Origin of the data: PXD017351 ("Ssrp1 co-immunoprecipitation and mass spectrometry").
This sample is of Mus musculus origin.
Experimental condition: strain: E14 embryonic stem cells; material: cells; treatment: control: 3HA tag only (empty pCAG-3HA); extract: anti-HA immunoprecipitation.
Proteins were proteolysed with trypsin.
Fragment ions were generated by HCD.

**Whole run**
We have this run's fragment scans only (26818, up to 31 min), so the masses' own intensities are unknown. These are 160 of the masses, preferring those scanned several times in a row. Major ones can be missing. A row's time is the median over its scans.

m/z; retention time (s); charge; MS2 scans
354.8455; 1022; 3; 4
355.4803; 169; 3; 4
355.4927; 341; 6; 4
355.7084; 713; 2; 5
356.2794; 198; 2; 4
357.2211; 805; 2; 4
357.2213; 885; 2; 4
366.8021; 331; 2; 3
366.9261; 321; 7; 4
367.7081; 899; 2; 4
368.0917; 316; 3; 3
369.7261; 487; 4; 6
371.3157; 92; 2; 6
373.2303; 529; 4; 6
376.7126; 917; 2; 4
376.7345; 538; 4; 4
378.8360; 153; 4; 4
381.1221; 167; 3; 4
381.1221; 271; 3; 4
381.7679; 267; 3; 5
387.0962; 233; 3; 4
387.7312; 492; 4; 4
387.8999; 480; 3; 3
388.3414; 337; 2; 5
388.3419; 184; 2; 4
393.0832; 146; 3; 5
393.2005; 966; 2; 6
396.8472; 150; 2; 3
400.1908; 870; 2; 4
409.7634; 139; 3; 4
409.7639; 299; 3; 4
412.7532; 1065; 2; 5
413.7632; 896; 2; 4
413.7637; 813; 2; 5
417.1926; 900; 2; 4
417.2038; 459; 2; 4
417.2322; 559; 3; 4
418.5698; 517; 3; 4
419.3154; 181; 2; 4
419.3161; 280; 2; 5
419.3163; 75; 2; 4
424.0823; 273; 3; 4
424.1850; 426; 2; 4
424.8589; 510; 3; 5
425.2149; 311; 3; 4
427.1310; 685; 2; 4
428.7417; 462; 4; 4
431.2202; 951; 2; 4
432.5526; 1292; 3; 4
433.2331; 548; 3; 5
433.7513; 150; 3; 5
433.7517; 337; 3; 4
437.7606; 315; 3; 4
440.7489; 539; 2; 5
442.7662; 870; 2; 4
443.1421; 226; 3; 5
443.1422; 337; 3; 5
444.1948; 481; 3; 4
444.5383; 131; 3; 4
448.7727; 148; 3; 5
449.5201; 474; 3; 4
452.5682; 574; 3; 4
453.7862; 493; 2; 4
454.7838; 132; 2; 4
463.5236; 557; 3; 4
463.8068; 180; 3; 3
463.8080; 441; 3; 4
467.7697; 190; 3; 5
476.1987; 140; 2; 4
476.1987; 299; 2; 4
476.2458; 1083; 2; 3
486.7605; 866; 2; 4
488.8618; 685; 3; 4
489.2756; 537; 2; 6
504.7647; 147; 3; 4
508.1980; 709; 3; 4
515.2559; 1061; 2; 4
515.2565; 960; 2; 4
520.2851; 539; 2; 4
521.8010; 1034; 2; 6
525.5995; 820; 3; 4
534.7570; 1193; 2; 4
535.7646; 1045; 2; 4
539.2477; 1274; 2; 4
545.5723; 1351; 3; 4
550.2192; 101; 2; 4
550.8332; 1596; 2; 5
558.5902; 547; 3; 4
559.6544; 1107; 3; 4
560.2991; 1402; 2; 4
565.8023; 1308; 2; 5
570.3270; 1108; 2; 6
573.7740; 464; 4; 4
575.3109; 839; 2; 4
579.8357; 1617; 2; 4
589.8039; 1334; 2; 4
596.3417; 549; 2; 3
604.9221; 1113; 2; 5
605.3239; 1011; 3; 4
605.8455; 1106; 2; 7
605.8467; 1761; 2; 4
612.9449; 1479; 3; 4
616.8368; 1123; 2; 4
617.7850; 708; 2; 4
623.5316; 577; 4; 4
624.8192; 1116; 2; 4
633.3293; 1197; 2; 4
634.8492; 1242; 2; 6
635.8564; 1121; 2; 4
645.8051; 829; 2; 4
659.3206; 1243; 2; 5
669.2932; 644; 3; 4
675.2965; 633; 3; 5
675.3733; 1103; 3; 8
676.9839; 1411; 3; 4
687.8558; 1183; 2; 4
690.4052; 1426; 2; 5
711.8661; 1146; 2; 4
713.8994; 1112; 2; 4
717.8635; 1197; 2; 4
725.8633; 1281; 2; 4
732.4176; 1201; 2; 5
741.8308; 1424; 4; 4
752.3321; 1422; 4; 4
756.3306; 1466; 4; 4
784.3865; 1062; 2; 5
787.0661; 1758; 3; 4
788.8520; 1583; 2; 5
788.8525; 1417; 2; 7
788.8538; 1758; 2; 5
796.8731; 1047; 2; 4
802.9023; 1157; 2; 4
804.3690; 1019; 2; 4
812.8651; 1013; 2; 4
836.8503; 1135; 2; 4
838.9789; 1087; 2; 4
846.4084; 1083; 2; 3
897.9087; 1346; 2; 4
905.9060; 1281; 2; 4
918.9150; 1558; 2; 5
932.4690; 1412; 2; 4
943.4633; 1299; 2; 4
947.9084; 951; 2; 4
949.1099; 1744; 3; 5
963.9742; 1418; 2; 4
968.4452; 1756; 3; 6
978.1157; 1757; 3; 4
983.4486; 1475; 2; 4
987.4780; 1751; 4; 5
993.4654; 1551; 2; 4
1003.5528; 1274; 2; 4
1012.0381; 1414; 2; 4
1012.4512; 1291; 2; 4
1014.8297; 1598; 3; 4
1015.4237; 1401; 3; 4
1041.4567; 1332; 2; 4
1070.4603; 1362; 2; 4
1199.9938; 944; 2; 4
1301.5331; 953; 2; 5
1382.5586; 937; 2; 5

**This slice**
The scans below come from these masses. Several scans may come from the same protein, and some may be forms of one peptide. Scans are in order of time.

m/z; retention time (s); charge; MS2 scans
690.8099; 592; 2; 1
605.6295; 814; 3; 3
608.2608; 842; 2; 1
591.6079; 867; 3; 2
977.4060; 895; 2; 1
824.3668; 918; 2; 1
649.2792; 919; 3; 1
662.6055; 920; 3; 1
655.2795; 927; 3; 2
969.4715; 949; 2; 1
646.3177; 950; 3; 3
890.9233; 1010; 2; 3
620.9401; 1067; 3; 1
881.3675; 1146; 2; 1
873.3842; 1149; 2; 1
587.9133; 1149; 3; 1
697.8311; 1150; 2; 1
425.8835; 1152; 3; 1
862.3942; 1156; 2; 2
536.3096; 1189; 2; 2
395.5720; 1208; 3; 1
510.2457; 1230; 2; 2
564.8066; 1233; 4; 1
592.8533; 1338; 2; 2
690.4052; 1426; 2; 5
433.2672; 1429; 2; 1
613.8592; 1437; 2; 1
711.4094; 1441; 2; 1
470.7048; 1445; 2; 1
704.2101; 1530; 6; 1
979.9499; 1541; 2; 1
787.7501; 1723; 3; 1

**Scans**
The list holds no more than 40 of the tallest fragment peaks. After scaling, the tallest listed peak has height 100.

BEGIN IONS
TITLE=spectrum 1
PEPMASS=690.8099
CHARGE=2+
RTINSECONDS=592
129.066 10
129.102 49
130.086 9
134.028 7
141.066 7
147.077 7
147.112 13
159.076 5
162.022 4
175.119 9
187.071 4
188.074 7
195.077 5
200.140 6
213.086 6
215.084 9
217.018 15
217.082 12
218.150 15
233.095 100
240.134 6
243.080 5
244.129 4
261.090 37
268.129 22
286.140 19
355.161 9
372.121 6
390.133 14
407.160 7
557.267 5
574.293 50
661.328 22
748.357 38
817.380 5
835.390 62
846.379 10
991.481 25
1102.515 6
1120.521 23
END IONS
Annotated peaks: 175.119 y1; 574.293 y5; 661.328 y6; 748.357 y7; 835.390 y8; 991.481 y9; 1120.521 y10; 261.090 b2; 390.133 b3; 557.267 y5-NH3; 817.380 y8-H2O; 1102.515 y10-H2O; 243.080 b2-H2O; 372.121 b3-H2O; 134.028 a1; 233.095 a2; 244.129 internal-K[+27.9949]S; 268.129 internal-EK[+27.9949]-H2O; 286.140 internal-EK[+27.9949]
Rank 1: C[+58.0055]VEK[+27.9949]SSSPSSQR [weak]

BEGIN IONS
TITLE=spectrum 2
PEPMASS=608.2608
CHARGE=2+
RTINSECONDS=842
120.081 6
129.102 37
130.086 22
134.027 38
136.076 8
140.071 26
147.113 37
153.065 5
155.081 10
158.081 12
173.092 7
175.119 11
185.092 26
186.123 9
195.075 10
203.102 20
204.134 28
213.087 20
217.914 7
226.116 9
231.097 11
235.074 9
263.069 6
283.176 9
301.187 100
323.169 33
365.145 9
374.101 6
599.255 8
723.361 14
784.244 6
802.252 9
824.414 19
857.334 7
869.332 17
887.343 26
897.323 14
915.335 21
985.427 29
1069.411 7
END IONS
Annotated peaks: 147.113 y1; 204.134 y2; 301.187 y3; 723.361 y7; 824.414 y8; 985.427 y9; 231.097 b2; 802.252 b7; 915.335 b8; 1069.411 b10; 129.102 y1-H2O; 130.086 y1-NH3; 186.123 y2-H2O; 283.176 y3-H2O; 213.087 b2-H2O; 374.101 b3-H2O; 784.244 b7-H2O; 897.323 b8-H2O; 203.102 a2; 887.343 a8; 599.255 p-H2O++; 155.081 internal-PG; 173.092 internal-TA; 235.074 internal-TC[+58.0055]-CO; 263.069 internal-TC[+58.0055]
Rank 1: ETC[Carboxymethyl]TDTALPGK, carrying a sodium ion in place of a proton (+21.982 Da) at an undetermined site [weak]

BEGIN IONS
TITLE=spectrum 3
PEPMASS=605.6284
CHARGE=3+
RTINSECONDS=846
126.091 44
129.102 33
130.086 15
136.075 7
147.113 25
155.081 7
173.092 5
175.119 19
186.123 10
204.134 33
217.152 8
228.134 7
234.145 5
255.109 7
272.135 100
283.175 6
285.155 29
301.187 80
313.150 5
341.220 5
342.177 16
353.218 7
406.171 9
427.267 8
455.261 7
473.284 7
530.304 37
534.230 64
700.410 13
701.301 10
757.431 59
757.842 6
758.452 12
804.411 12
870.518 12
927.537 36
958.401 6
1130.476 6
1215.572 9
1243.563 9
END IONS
Annotated peaks: 147.113 y1; 204.134 y2; 301.187 y3; 272.135 b2; 701.301 b12++; 757.842 b13++; 129.102 y1-H2O; 130.086 y1-NH3; 186.123 y2-H2O; 283.175 y3-H2O; 255.109 b2-NH3
Rank 1: RDPPRETC[+58.0055]TDTALPGK [strong]

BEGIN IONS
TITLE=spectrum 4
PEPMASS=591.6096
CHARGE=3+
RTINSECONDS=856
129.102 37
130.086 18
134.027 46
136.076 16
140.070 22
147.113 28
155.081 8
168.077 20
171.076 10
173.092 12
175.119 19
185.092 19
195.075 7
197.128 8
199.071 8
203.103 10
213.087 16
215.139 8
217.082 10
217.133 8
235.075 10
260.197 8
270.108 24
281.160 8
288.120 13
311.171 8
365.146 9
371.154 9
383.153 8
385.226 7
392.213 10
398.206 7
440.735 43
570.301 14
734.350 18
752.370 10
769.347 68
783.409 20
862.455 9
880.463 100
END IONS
Annotated peaks: 147.113 y1; 570.301 y5; 783.409 y7; 392.213 y7++; 880.463 y8; 440.735 y8++; 129.102 y1-H2O; 130.086 y1-NH3; 862.455 y8-H2O; 213.087 b2-H2O; 203.103 a2; 270.108 internal-DTA-H2O; 288.120 internal-DTA; 311.171 internal-PGK[+27.9949]
Rank 1: ETC[+58.0055]TDTALPGK[+27.9949]GQTHK [weak]

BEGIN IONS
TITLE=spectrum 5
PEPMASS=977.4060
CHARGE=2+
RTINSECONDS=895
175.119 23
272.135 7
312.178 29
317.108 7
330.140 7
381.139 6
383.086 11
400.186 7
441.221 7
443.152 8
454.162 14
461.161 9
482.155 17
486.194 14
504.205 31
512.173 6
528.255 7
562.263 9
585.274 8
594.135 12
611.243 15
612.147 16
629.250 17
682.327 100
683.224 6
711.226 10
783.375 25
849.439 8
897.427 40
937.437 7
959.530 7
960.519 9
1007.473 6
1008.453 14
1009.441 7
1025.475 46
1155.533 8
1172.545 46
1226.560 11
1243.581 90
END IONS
Annotated peaks: 175.119 y1; 312.178 y2; 441.221 y3; 528.255 y4; 585.274 y5; 682.327 y6; 783.375 y7; 1025.475 y9; 1172.545 y10; 1243.581 y11; 317.108 b4; 461.161 b6; 711.226 b8; 1007.473 y9-H2O; 1008.453 y9-NH3; 1226.560 y11-NH3; 443.152 b6-H2O; 383.086 internal-SGSC[+47.9847]
Rank 1: GGDSGSC[+47.9847]VAFQNTPGSEHR [weak]

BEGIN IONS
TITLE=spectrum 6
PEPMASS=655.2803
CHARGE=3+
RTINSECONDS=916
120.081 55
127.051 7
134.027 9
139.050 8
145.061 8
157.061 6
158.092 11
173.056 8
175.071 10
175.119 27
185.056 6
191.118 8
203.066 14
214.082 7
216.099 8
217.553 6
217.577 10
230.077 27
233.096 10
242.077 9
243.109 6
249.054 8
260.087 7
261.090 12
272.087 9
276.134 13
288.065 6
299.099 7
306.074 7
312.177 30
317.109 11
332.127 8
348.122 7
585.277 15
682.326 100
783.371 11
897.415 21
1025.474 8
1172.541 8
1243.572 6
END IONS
Annotated peaks: 175.119 y1; 312.177 y2; 585.277 y5; 682.326 y6; 783.371 y7; 897.415 y8; 1025.474 y9; 1172.541 y10; 1243.572 y11; 230.077 b3; 317.109 b4; 158.092 y1-NH3; 299.099 b4-H2O; 127.051 internal-SG-H2O; 145.061 internal-SG; 173.056 internal-GD; 175.071 internal-DS-CO; 185.056 internal-DS-H2O; 203.066 internal-DS; 216.099 internal-NT; 233.096 internal-C[+58.0055]V-CO; 242.077 internal-GDS-H2O; 243.109 internal-QN; 249.054 internal-SC[+58.0055]; 260.087 internal-GDS; 261.090 internal-C[+58.0055]V; 276.134 internal-FQ; 288.065 internal-GSC[+58.0055]-H2O; 306.074 internal-GSC[+58.0055]; 332.127 internal-C[+58.0055]VA; 348.122 internal-SC[+58.0055]V; 120.081 Imm-F
Rank 1: GGDSGSC[+58.0055]VAFQNTPGSEHR [strong]

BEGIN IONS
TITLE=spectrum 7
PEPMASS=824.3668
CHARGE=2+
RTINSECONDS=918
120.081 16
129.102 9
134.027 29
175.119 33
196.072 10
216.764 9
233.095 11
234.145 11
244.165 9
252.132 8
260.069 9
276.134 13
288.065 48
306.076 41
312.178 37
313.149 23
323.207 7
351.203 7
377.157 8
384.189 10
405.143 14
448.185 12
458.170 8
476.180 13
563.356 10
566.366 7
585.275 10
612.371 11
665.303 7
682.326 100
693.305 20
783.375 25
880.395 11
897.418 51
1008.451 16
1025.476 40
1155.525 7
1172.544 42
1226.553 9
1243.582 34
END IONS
Compared with scan 6, this peptide measures about 316.10 Da lighter. Shared peaks include that scan's y2, y5, y6, y7, y8, y9, y10 and y11.
Annotated peaks: 175.119 y1; 312.178 y2; 585.275 y5; 682.326 y6; 783.375 y7; 897.418 y8; 1025.476 y9; 1172.544 y10; 1243.582 y11; 306.076 b3; 405.143 b4; 476.180 b5; 665.303 y6-NH3; 880.395 y8-NH3; 1008.451 y9-NH3; 1155.525 y10-NH3; 1226.553 y11-NH3; 288.065 b3-H2O; 458.170 b5-H2O; 448.185 a5; 276.134 internal-FQ; 313.149 internal-NTP; 120.081 Imm-F
Rank 1: GSC[+58.0055]VAFQNTPGSEHR [strong]

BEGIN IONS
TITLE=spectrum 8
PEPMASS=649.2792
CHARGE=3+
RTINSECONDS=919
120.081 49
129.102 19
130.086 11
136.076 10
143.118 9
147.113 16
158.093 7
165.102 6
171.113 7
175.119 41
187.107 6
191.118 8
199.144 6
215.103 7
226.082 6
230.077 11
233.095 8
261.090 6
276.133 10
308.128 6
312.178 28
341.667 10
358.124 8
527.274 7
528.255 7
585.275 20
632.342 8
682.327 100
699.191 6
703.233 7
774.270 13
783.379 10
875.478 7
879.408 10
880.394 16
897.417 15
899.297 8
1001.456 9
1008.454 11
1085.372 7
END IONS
Annotated peaks: 175.119 y1; 312.178 y2; 528.255 y4; 585.275 y5; 682.327 y6; 341.667 y6++; 783.379 y7; 897.417 y8; 230.077 b3; 703.233 b8; 774.270 b9; 158.093 y1-NH3; 879.408 y8-H2O; 880.394 y8-NH3; 1008.454 y9-NH3; 143.118 internal-VA-CO; 171.113 internal-VA; 233.095 internal-C[+58.0055]V-CO; 261.090 internal-C[+58.0055]V; 276.133 internal-FQ; 120.081 Imm-F
Rank 1: GGDSGS[-18.0106]C[+58.0055]VAFQNTPGSEHR [very weak]; GGDS[-18.0106]GSC[+58.0055]VAFQNTPGSEHR [very weak]

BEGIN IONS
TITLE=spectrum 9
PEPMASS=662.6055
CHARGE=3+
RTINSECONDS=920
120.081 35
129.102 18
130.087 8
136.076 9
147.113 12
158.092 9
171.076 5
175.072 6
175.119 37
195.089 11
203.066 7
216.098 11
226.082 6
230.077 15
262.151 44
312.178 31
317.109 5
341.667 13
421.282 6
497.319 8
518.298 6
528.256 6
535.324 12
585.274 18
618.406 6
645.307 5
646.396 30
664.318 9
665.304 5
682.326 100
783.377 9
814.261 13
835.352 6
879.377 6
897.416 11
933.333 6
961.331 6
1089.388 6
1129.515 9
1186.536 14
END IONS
Annotated peaks: nothing assigned
Rank 1: none found

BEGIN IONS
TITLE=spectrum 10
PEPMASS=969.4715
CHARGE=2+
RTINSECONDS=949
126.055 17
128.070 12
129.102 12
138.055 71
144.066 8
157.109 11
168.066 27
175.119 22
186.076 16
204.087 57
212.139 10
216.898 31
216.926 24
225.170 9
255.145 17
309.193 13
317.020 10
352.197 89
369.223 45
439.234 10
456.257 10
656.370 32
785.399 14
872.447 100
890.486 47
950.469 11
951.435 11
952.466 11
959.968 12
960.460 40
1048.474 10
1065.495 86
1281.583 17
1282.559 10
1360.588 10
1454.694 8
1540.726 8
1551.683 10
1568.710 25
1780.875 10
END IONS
Annotated peaks: 175.119 y1; 369.223 y3; 456.257 y4; 656.370 y6; 872.447 y8; 950.469 b8; 1065.495 b9; 1281.583 b11; 1568.710 b14; 157.109 y1-H2O; 255.145 y2-NH3; 352.197 y3-NH3; 439.234 y4-NH3; 1048.474 b9-NH3; 1551.683 b14-NH3; 1540.726 a14; 959.968 p-H2O++; 960.460 p-NH3++
Rank 1: RLSQSSYQDSESLSPPR at M+1 [strong]

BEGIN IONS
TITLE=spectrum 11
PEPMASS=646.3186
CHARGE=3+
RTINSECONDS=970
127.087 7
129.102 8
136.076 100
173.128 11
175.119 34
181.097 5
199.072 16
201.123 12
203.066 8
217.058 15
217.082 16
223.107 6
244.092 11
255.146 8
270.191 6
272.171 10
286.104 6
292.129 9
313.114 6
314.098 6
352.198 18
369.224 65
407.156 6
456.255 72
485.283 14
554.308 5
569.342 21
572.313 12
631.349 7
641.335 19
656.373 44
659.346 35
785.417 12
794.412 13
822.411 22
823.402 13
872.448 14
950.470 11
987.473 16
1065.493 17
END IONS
Annotated peaks: 175.119 y1; 272.171 y2; 369.224 y3; 456.255 y4; 569.342 y5; 656.373 y6; 785.417 y7; 872.448 y8; 987.473 y9; 270.191 b2; 485.283 b4; 572.313 b5; 659.346 b6; 822.411 b7; 950.470 b8; 1065.493 b9; 255.146 y2-NH3; 352.198 y3-NH3; 127.087 b2-NH3++; 554.308 b5-H2O; 641.335 b6-H2O; 631.349 a6; 794.412 a7; 173.128 internal-LS-CO; 199.072 internal-SE-H2O; 201.123 internal-LS; 203.066 internal-DS; 217.082 internal-SE; 244.092 internal-QD; 292.129 internal-YQ; 407.156 internal-YQD; 136.076 Imm-Y
Rank 1: RLSQSSYQDSESLSPPR [very strong]

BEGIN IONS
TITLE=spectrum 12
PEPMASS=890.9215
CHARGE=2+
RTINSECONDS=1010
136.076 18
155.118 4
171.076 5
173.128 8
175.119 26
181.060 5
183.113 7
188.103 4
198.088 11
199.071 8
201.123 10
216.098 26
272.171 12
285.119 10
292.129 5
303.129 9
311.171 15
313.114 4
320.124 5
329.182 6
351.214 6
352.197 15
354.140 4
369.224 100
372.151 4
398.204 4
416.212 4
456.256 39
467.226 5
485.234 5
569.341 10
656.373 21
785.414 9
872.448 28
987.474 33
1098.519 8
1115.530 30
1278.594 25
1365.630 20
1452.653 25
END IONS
Relative to scan 11, the neutral mass is about 156.11 Da lighter. Shared peaks include that scan's y2, y3, y4, y5, y6, y7, y8 and y9. Moved by the same mass: that scan's b4 to 329.182 (b3 here), b5 to 416.212 (b4 here).
Annotated peaks: 175.119 y1; 272.171 y2; 369.224 y3; 456.256 y4; 569.341 y5; 656.373 y6; 785.414 y7; 872.448 y8; 987.474 y9; 1115.530 y10; 1278.594 y11; 1365.630 y12; 1452.653 y13; 201.123 b2; 329.182 b3; 416.212 b4; 351.214 y3-H2O; 352.197 y3-NH3; 183.113 b2-H2O; 311.171 b3-H2O; 398.204 b4-H2O; 485.234 b5-H2O; 173.128 a2; 188.103 internal-SQ-CO; 198.088 internal-SQ-H2O; 216.098 internal-SQ; 285.119 internal-SQS-H2O; 292.129 internal-YQ; 303.129 internal-SQS; 136.076 Imm-Y
Rank 1: LSQSSYQDSESLSPPR [very strong]

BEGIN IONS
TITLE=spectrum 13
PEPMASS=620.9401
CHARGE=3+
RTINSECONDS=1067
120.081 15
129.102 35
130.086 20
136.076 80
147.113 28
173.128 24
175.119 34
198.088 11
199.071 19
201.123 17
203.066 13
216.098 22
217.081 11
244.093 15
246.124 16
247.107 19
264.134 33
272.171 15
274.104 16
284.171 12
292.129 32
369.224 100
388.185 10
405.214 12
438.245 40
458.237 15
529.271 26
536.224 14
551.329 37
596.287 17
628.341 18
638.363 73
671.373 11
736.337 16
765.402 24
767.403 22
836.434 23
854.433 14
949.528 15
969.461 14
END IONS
Compared with scan 12, the neutral mass is about 79.97 Da heavier. The peaks in common include scan 12's b2, y1, y2 and y3. Moved by the same mass: that scan's y4 to 536.224, y6 to 736.337.
Annotated peaks: 175.119 y1; 272.171 y2; 369.224 y3; 536.224 y4; 736.337 y6; 201.123 b2; 438.245 y4-H3PO4; 551.329 y5-H3PO4; 638.363 y6-H3PO4; 767.403 y7-H3PO4; 854.433 y8-H3PO4; 969.461 y9-H3PO4; 173.128 a2; 198.088 internal-SQ-H2O; 199.071 internal-SE-H2O; 203.066 internal-DS; 216.098 internal-SQ; 217.081 internal-SE; 244.093 internal-QD; 264.134 internal-YQ-CO; 292.129 internal-YQ; 136.076 Imm-Y
Rank 1: LSQSSYQDSESLS[Phospho]PPR [very strong]

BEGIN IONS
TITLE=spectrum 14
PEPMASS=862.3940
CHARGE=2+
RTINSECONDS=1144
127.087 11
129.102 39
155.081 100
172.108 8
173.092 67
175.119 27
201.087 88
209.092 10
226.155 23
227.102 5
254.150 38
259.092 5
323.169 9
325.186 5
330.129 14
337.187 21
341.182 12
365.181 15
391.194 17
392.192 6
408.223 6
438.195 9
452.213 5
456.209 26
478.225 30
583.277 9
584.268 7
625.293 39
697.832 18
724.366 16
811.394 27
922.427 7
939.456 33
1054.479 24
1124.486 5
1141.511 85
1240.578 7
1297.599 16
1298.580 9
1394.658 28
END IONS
Annotated peaks: 175.119 y1; 391.194 y3; 478.225 y4; 625.293 y5; 724.366 y6; 811.394 y7; 939.456 y8; 1054.479 y9; 1141.511 y10; 1240.578 y11; 1297.599 y12; 1394.658 y13; 697.832 y13++; 201.087 b2; 330.129 b3; 583.277 b6; 922.427 y8-NH3; 1124.486 y10-NH3; 173.092 a2; 127.087 internal-PG-CO; 155.081 internal-PG; 209.092 internal-EP-H2O; 227.102 internal-EP; 254.150 internal-PGV; 259.092 internal-EE; 341.182 internal-PGVS; 456.209 internal-PGVSD; 584.268 internal-PGVSDQ
Rank 1: AEEPGVSDQSVFSSER [very strong]

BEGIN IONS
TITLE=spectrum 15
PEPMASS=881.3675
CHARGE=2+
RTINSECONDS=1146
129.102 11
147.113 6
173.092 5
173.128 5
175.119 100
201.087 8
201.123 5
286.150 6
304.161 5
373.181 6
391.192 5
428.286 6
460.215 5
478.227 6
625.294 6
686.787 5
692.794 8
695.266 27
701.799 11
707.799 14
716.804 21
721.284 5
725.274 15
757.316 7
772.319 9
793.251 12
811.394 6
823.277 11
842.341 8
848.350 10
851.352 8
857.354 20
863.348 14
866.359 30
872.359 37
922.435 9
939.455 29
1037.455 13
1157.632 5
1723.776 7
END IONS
Relative to scan 14, the neutral mass is about 37.95 Da heavier. The peaks in common include scan 14's b2, y1, y3, y4, y5, y7 and y8.
Annotated peaks: 175.119 y1; 304.161 y2; 391.192 y3; 478.227 y4; 625.294 y5; 811.394 y7; 939.455 y8; 201.087 b2; 823.277 b8; 286.150 y2-H2O; 373.181 y3-H2O; 460.215 y4-H2O; 1037.455 y9-NH3; 772.319 y14-H2O++; 173.092 a2; 872.359 p-H2O++
Rank 1: AEEPGVSDQSVFSSER with a calcium ion in place of two protons (+37.947 Da); the site is not settled [strong]

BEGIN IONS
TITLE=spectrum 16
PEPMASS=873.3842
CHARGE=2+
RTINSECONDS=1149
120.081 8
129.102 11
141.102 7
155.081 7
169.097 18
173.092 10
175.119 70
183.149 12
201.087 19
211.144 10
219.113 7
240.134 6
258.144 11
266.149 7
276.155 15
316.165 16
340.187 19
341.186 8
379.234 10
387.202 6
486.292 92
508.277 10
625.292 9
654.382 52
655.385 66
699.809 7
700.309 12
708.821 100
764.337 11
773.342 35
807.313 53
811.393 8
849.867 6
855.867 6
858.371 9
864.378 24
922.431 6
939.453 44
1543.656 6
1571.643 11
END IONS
Annotated peaks: 175.119 y1; 625.292 y5; 811.393 y7; 939.453 y8; 773.342 y14++; 201.087 b2; 807.313 b8; 1571.643 b15; 922.431 y8-NH3; 764.337 y14-H2O++; 173.092 a2; 1543.656 a15; 864.378 p-H2O++; 120.081 Imm-F
Rank 1: AEEPGVSDQSVFSSER, carrying a sodium ion in place of a proton (+21.982 Da) at an undetermined site [weak]

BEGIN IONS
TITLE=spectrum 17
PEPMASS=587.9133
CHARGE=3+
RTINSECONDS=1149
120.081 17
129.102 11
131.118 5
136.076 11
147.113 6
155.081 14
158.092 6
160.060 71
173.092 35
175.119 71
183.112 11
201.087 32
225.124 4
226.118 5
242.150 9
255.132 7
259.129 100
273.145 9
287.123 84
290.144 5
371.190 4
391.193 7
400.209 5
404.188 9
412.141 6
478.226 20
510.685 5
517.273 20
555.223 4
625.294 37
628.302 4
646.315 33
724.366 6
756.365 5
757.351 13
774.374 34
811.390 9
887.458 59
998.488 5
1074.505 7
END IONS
Annotated peaks: 175.119 y1; 391.193 y3; 478.226 y4; 625.294 y5; 724.366 y6; 811.390 y7; 201.087 b2; 158.092 y1-NH3; 173.092 a2; 120.081 Imm-F
Rank 1: AEEPGVSDQSVFSSER with a calcium ion in place of two protons (+37.947 Da); the site is not settled [weak]

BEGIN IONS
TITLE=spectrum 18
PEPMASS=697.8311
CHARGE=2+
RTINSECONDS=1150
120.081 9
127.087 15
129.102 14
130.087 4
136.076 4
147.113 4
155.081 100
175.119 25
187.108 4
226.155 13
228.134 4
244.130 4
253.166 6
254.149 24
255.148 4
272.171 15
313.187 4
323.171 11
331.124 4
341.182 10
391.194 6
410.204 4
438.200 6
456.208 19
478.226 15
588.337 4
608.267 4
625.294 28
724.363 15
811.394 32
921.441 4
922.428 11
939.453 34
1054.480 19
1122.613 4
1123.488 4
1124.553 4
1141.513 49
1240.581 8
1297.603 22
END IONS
Relative to scan 14, this peptide measures about 329.13 Da lighter. Recurring here: scan 14's y5, y6, y7, y8, y9, y10, y11 and y12. Shifted by that mass: that scan's b6 to 254.149 (b3 here).
Annotated peaks: 175.119 y1; 391.194 y3; 478.226 y4; 625.294 y5; 724.363 y6; 811.394 y7; 939.453 y8; 1054.480 y9; 1141.513 y10; 1240.581 y11; 1297.603 y12; 155.081 b2; 254.149 b3; 341.182 b4; 456.208 b5; 608.267 y5-NH3; 921.441 y8-H2O; 922.428 y8-NH3; 323.171 b4-H2O; 438.200 b5-H2O; 127.087 a2; 226.155 a3; 313.187 a4; 187.108 internal-VS; 244.130 internal-GVS; 331.124 internal-SDQ; 120.081 Imm-F
Rank 1: PGVSDQSVFSSER [very strong]

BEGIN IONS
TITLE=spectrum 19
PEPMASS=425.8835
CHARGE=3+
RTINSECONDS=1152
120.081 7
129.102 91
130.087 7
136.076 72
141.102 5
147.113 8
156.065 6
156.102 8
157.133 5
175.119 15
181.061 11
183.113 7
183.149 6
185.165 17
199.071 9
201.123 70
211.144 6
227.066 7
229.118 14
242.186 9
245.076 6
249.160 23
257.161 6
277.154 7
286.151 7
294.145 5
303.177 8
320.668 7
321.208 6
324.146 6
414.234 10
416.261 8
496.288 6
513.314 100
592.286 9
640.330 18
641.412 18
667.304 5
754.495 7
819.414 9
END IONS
Annotated peaks: 147.113 y1; 592.286 y5; 819.414 y7; 229.118 b2; 129.102 y1-H2O; 130.087 y1-NH3; 201.123 a2
Rank 1: DIVENIC[+58.0055]R[+14.0157]GGK [very weak]

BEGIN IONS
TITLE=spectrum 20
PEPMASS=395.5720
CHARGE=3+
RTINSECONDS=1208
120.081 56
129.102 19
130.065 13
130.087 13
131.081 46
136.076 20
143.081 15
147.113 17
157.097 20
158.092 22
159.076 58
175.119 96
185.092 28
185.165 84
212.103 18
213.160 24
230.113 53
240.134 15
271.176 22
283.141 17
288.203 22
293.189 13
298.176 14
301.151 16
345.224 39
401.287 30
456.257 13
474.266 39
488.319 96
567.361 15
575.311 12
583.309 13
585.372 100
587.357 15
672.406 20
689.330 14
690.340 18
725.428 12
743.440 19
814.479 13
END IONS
Annotated peaks: 175.119 y1; 288.203 y2; 401.287 y3; 488.319 y4; 585.372 y5; 293.189 y5++; 672.406 y6; 743.440 y7; 814.479 y8; 213.160 b2; 158.092 y1-NH3; 271.176 y2-NH3; 567.361 y5-H2O; 725.428 y7-H2O; 185.165 a2; 131.081 internal-SA-CO; 143.081 internal-AA; 157.097 internal-SP-CO; 159.076 internal-SA; 185.092 internal-SP; 212.103 internal-SAA-H2O; 230.113 internal-SAA; 298.176 internal-PSL; 301.151 internal-SAAA
Rank 1: LVSAAASPSLIR [very strong]

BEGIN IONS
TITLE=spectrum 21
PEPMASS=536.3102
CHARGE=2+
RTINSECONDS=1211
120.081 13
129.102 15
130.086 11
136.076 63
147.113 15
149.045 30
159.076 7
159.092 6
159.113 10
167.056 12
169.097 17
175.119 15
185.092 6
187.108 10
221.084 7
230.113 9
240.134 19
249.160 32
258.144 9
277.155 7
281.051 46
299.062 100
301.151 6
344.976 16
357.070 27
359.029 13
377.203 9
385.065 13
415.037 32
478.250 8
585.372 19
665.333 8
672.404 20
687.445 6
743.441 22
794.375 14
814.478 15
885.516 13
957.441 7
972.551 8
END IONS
Against scan 20, this peptide measures about 113.09 Da lighter. The peaks in common include that scan's y1, y5, y6, y7 and y8.
Annotated peaks: 175.119 y1; 585.372 y5; 672.404 y6; 743.441 y7; 814.478 y8; 885.516 y9; 972.551 y10; 187.108 b2; 258.144 b3; 169.097 b2-H2O; 240.134 b3-H2O; 159.113 a2; 230.113 internal-SAA; 301.151 internal-SAAA
Rank 1: VSAAASPSLIR [very strong]

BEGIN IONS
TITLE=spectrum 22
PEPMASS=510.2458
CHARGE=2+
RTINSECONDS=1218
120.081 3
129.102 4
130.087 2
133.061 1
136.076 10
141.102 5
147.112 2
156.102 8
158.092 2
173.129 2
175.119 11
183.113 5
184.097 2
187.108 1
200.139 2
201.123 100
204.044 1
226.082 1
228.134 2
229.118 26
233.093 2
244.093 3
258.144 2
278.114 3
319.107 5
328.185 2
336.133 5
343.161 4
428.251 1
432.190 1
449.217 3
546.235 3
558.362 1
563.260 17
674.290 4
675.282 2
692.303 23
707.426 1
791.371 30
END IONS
Annotated peaks: 175.119 y1; 336.133 y2; 449.217 y3; 563.260 y4; 692.303 y5; 791.371 y6; 229.118 b2; 328.185 b3; 158.092 y1-NH3; 319.107 y2-NH3; 432.190 y3-NH3; 546.235 y4-NH3; 674.290 y5-H2O; 675.282 y5-NH3; 201.123 a2; 200.139 internal-NI-CO; 226.082 internal-EN-H2O; 228.134 internal-NI; 244.093 internal-EN; 343.161 internal-VEN
Rank 1: DIVENIC[+58.0055]R [strong]

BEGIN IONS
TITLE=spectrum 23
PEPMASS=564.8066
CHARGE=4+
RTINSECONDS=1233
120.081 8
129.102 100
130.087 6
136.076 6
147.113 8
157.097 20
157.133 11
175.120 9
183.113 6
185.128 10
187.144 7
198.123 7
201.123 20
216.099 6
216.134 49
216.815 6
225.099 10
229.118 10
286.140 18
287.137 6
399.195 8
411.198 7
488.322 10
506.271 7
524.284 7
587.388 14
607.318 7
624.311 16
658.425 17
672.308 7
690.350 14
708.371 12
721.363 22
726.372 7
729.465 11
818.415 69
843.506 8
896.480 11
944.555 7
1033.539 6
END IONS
Annotated peaks: 147.113 y1; 399.195 y3; 624.311 y5; 721.363 y6; 818.415 y7; 1033.539 y9; 411.198 b4; 524.284 b5; 726.372 b7; 896.480 b9; 129.102 y1-H2O; 130.087 y1-NH3; 506.271 b5-H2O; 607.318 b6-H2O; 708.371 b7-H2O; 286.140 internal-GVE; 672.308 internal-PPPQHD
Rank 1: VSHSLTTLGVEVSKPPPQHDK [very strong]

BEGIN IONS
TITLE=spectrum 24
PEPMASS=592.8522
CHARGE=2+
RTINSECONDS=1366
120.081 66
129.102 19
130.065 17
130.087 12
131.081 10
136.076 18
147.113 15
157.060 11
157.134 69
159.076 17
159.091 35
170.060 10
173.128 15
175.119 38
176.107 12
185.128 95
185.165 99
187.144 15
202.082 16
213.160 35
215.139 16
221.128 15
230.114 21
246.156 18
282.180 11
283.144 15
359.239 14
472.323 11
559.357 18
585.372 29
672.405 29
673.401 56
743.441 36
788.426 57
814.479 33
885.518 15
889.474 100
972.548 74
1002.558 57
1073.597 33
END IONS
Same neutral mass as scan 20, at another charge, but 3 min later. Recurring here: that scan's b2, y1, y5, y6, y7 and y8.
Annotated peaks: 175.119 y1; 585.372 y5; 672.405 y6; 743.441 y7; 814.479 y8; 885.518 y9; 972.548 y10; 213.160 b2; 282.180 b3-H2O; 185.165 a2; 230.114 internal-SAA
Rank 1: LVSAAASPSLIR [very strong]

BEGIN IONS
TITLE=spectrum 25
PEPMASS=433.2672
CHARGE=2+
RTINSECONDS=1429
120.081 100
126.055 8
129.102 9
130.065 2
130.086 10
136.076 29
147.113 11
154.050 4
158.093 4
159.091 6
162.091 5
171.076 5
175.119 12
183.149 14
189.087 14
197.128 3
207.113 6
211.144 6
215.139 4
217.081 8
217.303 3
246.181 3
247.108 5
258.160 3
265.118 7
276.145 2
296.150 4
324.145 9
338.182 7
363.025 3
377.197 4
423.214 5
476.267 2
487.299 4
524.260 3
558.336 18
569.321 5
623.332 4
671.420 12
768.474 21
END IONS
Annotated peaks: 175.119 y1; 487.299 y4; 558.336 y5; 671.420 y6; 768.474 y7; 158.093 y1-NH3
Rank 1: PPLAQAIR [very strong]

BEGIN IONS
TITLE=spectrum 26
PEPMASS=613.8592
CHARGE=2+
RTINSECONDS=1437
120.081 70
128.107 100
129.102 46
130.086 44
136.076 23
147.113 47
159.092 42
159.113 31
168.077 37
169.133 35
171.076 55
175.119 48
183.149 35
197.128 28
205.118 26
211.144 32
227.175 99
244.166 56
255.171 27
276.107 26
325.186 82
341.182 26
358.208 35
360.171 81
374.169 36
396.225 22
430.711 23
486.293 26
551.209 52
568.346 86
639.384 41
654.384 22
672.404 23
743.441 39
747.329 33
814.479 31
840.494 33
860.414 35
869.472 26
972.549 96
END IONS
Annotated peaks: 175.119 y1; 672.404 y6; 743.441 y7; 814.479 y8; 972.549 y10; 255.171 b2; 568.346 y5-NH3; 128.107 a1; 227.175 a2
Rank 1: [Acetyl]-LVSAAASPSLIR [very weak]

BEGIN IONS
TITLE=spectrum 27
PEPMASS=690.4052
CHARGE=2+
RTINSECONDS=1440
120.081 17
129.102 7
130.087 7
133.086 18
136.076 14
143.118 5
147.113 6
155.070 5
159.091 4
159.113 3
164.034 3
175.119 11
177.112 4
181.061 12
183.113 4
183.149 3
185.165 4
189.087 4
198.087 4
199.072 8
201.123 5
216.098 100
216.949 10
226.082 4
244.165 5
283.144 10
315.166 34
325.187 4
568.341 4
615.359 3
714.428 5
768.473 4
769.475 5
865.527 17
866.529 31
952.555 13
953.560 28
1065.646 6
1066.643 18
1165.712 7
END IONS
Annotated peaks: 175.119 y1; 768.473 y7; 865.527 y8; 952.555 y9; 1065.646 y10; 216.098 b2; 315.166 b3; 198.087 b2-H2O; 199.072 b2-NH3; 183.113 internal-IS-H2O; 201.123 internal-IS
Rank 1: SQVISPPLAQAIR [very strong]

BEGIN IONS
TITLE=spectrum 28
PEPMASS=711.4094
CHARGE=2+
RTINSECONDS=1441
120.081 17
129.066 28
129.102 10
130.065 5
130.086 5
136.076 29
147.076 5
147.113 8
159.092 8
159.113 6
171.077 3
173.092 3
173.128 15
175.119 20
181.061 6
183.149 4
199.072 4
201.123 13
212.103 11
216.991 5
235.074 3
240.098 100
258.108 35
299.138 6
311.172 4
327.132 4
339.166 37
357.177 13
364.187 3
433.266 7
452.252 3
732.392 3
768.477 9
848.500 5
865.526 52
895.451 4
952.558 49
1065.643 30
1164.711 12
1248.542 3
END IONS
Relative to scan 27, this peptide measures about 42.01 Da heavier. Shared peaks include that scan's y1, y7, y8, y9 and y10. Moved by the same mass: that scan's b2 to 258.108, b3 to 357.177.
Annotated peaks: 175.119 y1; 768.477 y7; 865.526 y8; 433.266 y8++; 952.558 y9; 1065.643 y10; 1164.711 y11; 258.108 b2; 357.177 b3; 848.500 y8-NH3; 240.098 b2-H2O; 339.166 b3-H2O; 452.252 b4-H2O; 173.128 internal-IS-CO; 201.123 internal-IS
Rank 1: [Acetyl]-SQVISPPLAQAIR [moderate]

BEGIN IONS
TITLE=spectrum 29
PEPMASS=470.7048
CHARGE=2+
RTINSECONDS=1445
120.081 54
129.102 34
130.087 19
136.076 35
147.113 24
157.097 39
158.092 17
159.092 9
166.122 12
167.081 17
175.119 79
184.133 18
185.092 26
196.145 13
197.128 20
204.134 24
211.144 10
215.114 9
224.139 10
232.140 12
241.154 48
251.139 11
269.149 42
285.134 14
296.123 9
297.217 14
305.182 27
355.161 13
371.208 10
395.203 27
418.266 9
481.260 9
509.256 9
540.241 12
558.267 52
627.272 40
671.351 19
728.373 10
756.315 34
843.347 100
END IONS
Annotated peaks: 175.119 y1; 540.241 y4; 627.272 y5; 756.315 y6; 843.347 y7; 185.092 b2; 158.092 y1-NH3; 167.081 b2-H2O; 296.123 b3-H2O; 157.097 a2; 136.076 Imm-Y
Rank 1: PSESSYDR [very strong]

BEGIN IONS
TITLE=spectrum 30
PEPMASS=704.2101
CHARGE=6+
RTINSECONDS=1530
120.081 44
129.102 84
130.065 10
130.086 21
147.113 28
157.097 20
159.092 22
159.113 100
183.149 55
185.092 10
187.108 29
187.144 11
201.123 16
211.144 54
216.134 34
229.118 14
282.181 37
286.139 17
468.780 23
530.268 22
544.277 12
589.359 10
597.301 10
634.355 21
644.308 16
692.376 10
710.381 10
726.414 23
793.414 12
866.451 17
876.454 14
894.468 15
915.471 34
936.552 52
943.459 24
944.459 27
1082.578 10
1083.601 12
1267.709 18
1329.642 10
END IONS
Annotated peaks: 147.113 y1; 187.144 y3++; 589.359 y5; 726.414 y6; 936.552 y8; 468.780 y8++; 1267.709 y11; 634.355 y11++; 187.108 b2; 597.301 b6; 710.381 b7; 1082.578 b11; 129.102 y1-H2O; 130.086 y1-NH3; 692.376 b7-H2O; 793.414 b8-H2O; 894.468 b9-H2O; 159.113 a2; 157.097 internal-GV; 183.149 internal-PL-CO; 185.092 internal-PS; 201.123 internal-SL; 211.144 internal-PL; 216.134 internal-SK; 229.118 internal-VE; 286.139 internal-GVE; 120.081 Imm-F
Rank 1: SVVSHSLTTLGVEVSKPPPQHDKIEASEPSFPLHESILK [strong]

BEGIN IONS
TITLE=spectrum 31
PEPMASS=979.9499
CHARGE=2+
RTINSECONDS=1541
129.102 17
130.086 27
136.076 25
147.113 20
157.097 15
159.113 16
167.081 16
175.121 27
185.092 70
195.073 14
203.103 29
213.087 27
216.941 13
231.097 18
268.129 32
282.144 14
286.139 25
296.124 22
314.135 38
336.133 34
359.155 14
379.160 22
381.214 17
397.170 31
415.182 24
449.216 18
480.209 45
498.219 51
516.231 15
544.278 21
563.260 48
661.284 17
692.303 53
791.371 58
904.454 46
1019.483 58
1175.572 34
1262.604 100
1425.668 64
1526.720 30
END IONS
Annotated peaks: 175.121 y1; 336.133 y2; 449.216 y3; 563.260 y4; 692.303 y5; 791.371 y6; 904.454 y7; 1019.483 y8; 1175.572 y9; 1262.604 y10; 1425.668 y11; 1526.720 y12; 231.097 b2; 213.087 b2-H2O; 314.135 b3-H2O; 415.182 b4-H2O; 516.231 b5-H2O; 203.103 a2; 359.155 internal-SK[+27.9949]D; 136.076 Imm-Y
Rank 1: ETTTTYSK[+27.9949]DIVENIC[+58.0055]R [weak]

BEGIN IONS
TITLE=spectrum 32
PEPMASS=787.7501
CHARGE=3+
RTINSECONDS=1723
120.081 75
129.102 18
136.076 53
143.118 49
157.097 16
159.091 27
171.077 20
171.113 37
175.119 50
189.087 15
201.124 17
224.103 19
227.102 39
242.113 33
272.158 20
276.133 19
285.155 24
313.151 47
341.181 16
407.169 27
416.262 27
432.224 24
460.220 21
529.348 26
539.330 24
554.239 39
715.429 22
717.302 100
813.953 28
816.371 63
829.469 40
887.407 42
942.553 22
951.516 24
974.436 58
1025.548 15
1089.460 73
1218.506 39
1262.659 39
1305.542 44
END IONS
Annotated peaks: 175.119 y1; 539.330 y5; 813.953 y15++; 951.516 y17++; 242.113 b3; 313.151 b4; 460.220 b5; 224.103 b3-H2O; 157.097 a2; 285.155 a4; 432.224 a5; 276.133 internal-GAF; 120.081 Imm-F
Rank 1: PSGAFFQGISFPEISTRPPLGR [strong]

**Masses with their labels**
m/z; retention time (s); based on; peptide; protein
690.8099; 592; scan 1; C[+58.0055]VEK[+27.9949]SSSPSSQR (only a guess); Tmpo, if the peptide is right
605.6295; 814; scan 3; RDPPRETC[+58.0055]TDTALPGK; Tmpo
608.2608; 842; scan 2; ETC[Carboxymethyl]TDTALPGK with a sodium ion in place of a proton (+21.982 Da); the site is not settled (only a guess); Tmpo, if the peptide is right
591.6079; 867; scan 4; ETC[+58.0055]TDTALPGK[+27.9949]GQTHK (only a guess); Tmpo, if the peptide is right
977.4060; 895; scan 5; GGDSGSC[+47.9847]VAFQNTPGSEHR (only a guess); Tmpo, if the peptide is right
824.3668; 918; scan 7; GSC[+58.0055]VAFQNTPGSEHR; Tmpo
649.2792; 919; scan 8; GGDSGS[-18.0106]C[+58.0055]VAFQNTPGSEHR (only a guess); Tmpo, if the peptide is right
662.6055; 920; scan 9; not assigned; -
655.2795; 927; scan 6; GGDSGSC[+58.0055]VAFQNTPGSEHR; Tmpo
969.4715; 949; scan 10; RLSQSSYQDSESLSPPR at M+1; Tmpo
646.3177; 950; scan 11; RLSQSSYQDSESLSPPR; Tmpo
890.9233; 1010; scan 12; LSQSSYQDSESLSPPR; Tmpo
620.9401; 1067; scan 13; LSQSSYQDSESLS[Phospho]PPR; Tmpo
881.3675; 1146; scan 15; AEEPGVSDQSVFSSER and a calcium ion in place of two protons (+37.947 Da), position not fixed by the fragments; Tmpo
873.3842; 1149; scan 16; AEEPGVSDQSVFSSER with a sodium ion in place of a proton (+21.982 Da) (unlocalised) (only a guess); Tmpo, if the peptide is right
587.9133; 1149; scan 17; AEEPGVSDQSVFSSER plus a calcium ion in place of two protons (+37.947 Da), site not determined (only a guess); Tmpo, if the peptide is right
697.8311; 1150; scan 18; PGVSDQSVFSSER; Tmpo
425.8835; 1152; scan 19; DIVENIC[+58.0055]R[+14.0157]GGK (only a guess); Tmpo, if the peptide is right
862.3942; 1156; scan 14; AEEPGVSDQSVFSSER; Tmpo
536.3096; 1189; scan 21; VSAAASPSLIR; Tmpo
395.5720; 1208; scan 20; LVSAAASPSLIR; Tmpo
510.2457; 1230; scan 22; DIVENIC[+58.0055]R; Tmpo
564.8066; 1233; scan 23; VSHSLTTLGVEVSKPPPQHDK; Tmpo
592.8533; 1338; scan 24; LVSAAASPSLIR; Tmpo
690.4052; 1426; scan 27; SQVISPPLAQAIR; Tmpo
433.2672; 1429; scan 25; PPLAQAIR; Tmpo
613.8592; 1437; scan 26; [Acetyl]-LVSAAASPSLIR (only a guess); Tmpo, if the peptide is right
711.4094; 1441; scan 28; [Acetyl]-SQVISPPLAQAIR (uncertain); Tmpo, if the peptide is right
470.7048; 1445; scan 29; PSESSYDR; Tmpo
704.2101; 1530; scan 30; SVVSHSLTTLGVEVSKPPPQHDKIEASEPSFPLHESILK; Tmpo
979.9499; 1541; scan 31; ETTTTYSK[+27.9949]DIVENIC[+58.0055]R (only a guess); Tmpo, if the peptide is right
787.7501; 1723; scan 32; PSGAFFQGISFPEISTRPPLGR; Tmpo

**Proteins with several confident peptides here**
- Scans 3, 6, 7, 10, 11, 12, 13, 14, 15, 18, 20, 21, 22, 23, 24, 25, 27, 29, 30 and 32: 16 peptides of Lamina-associated polypeptide 2, isoforms alpha/zeta (Tmpo, Q61033). These scans cover residues 212-233, 247-262, 277-284, 302-313, 322-329, 340-355, 364-376, 409-425, 437-455 and 461-499 of its 693 residues. Scans 1, 2, 4, 5, 8, 16, 17, 19, 26, 28 and 31 may belong here too.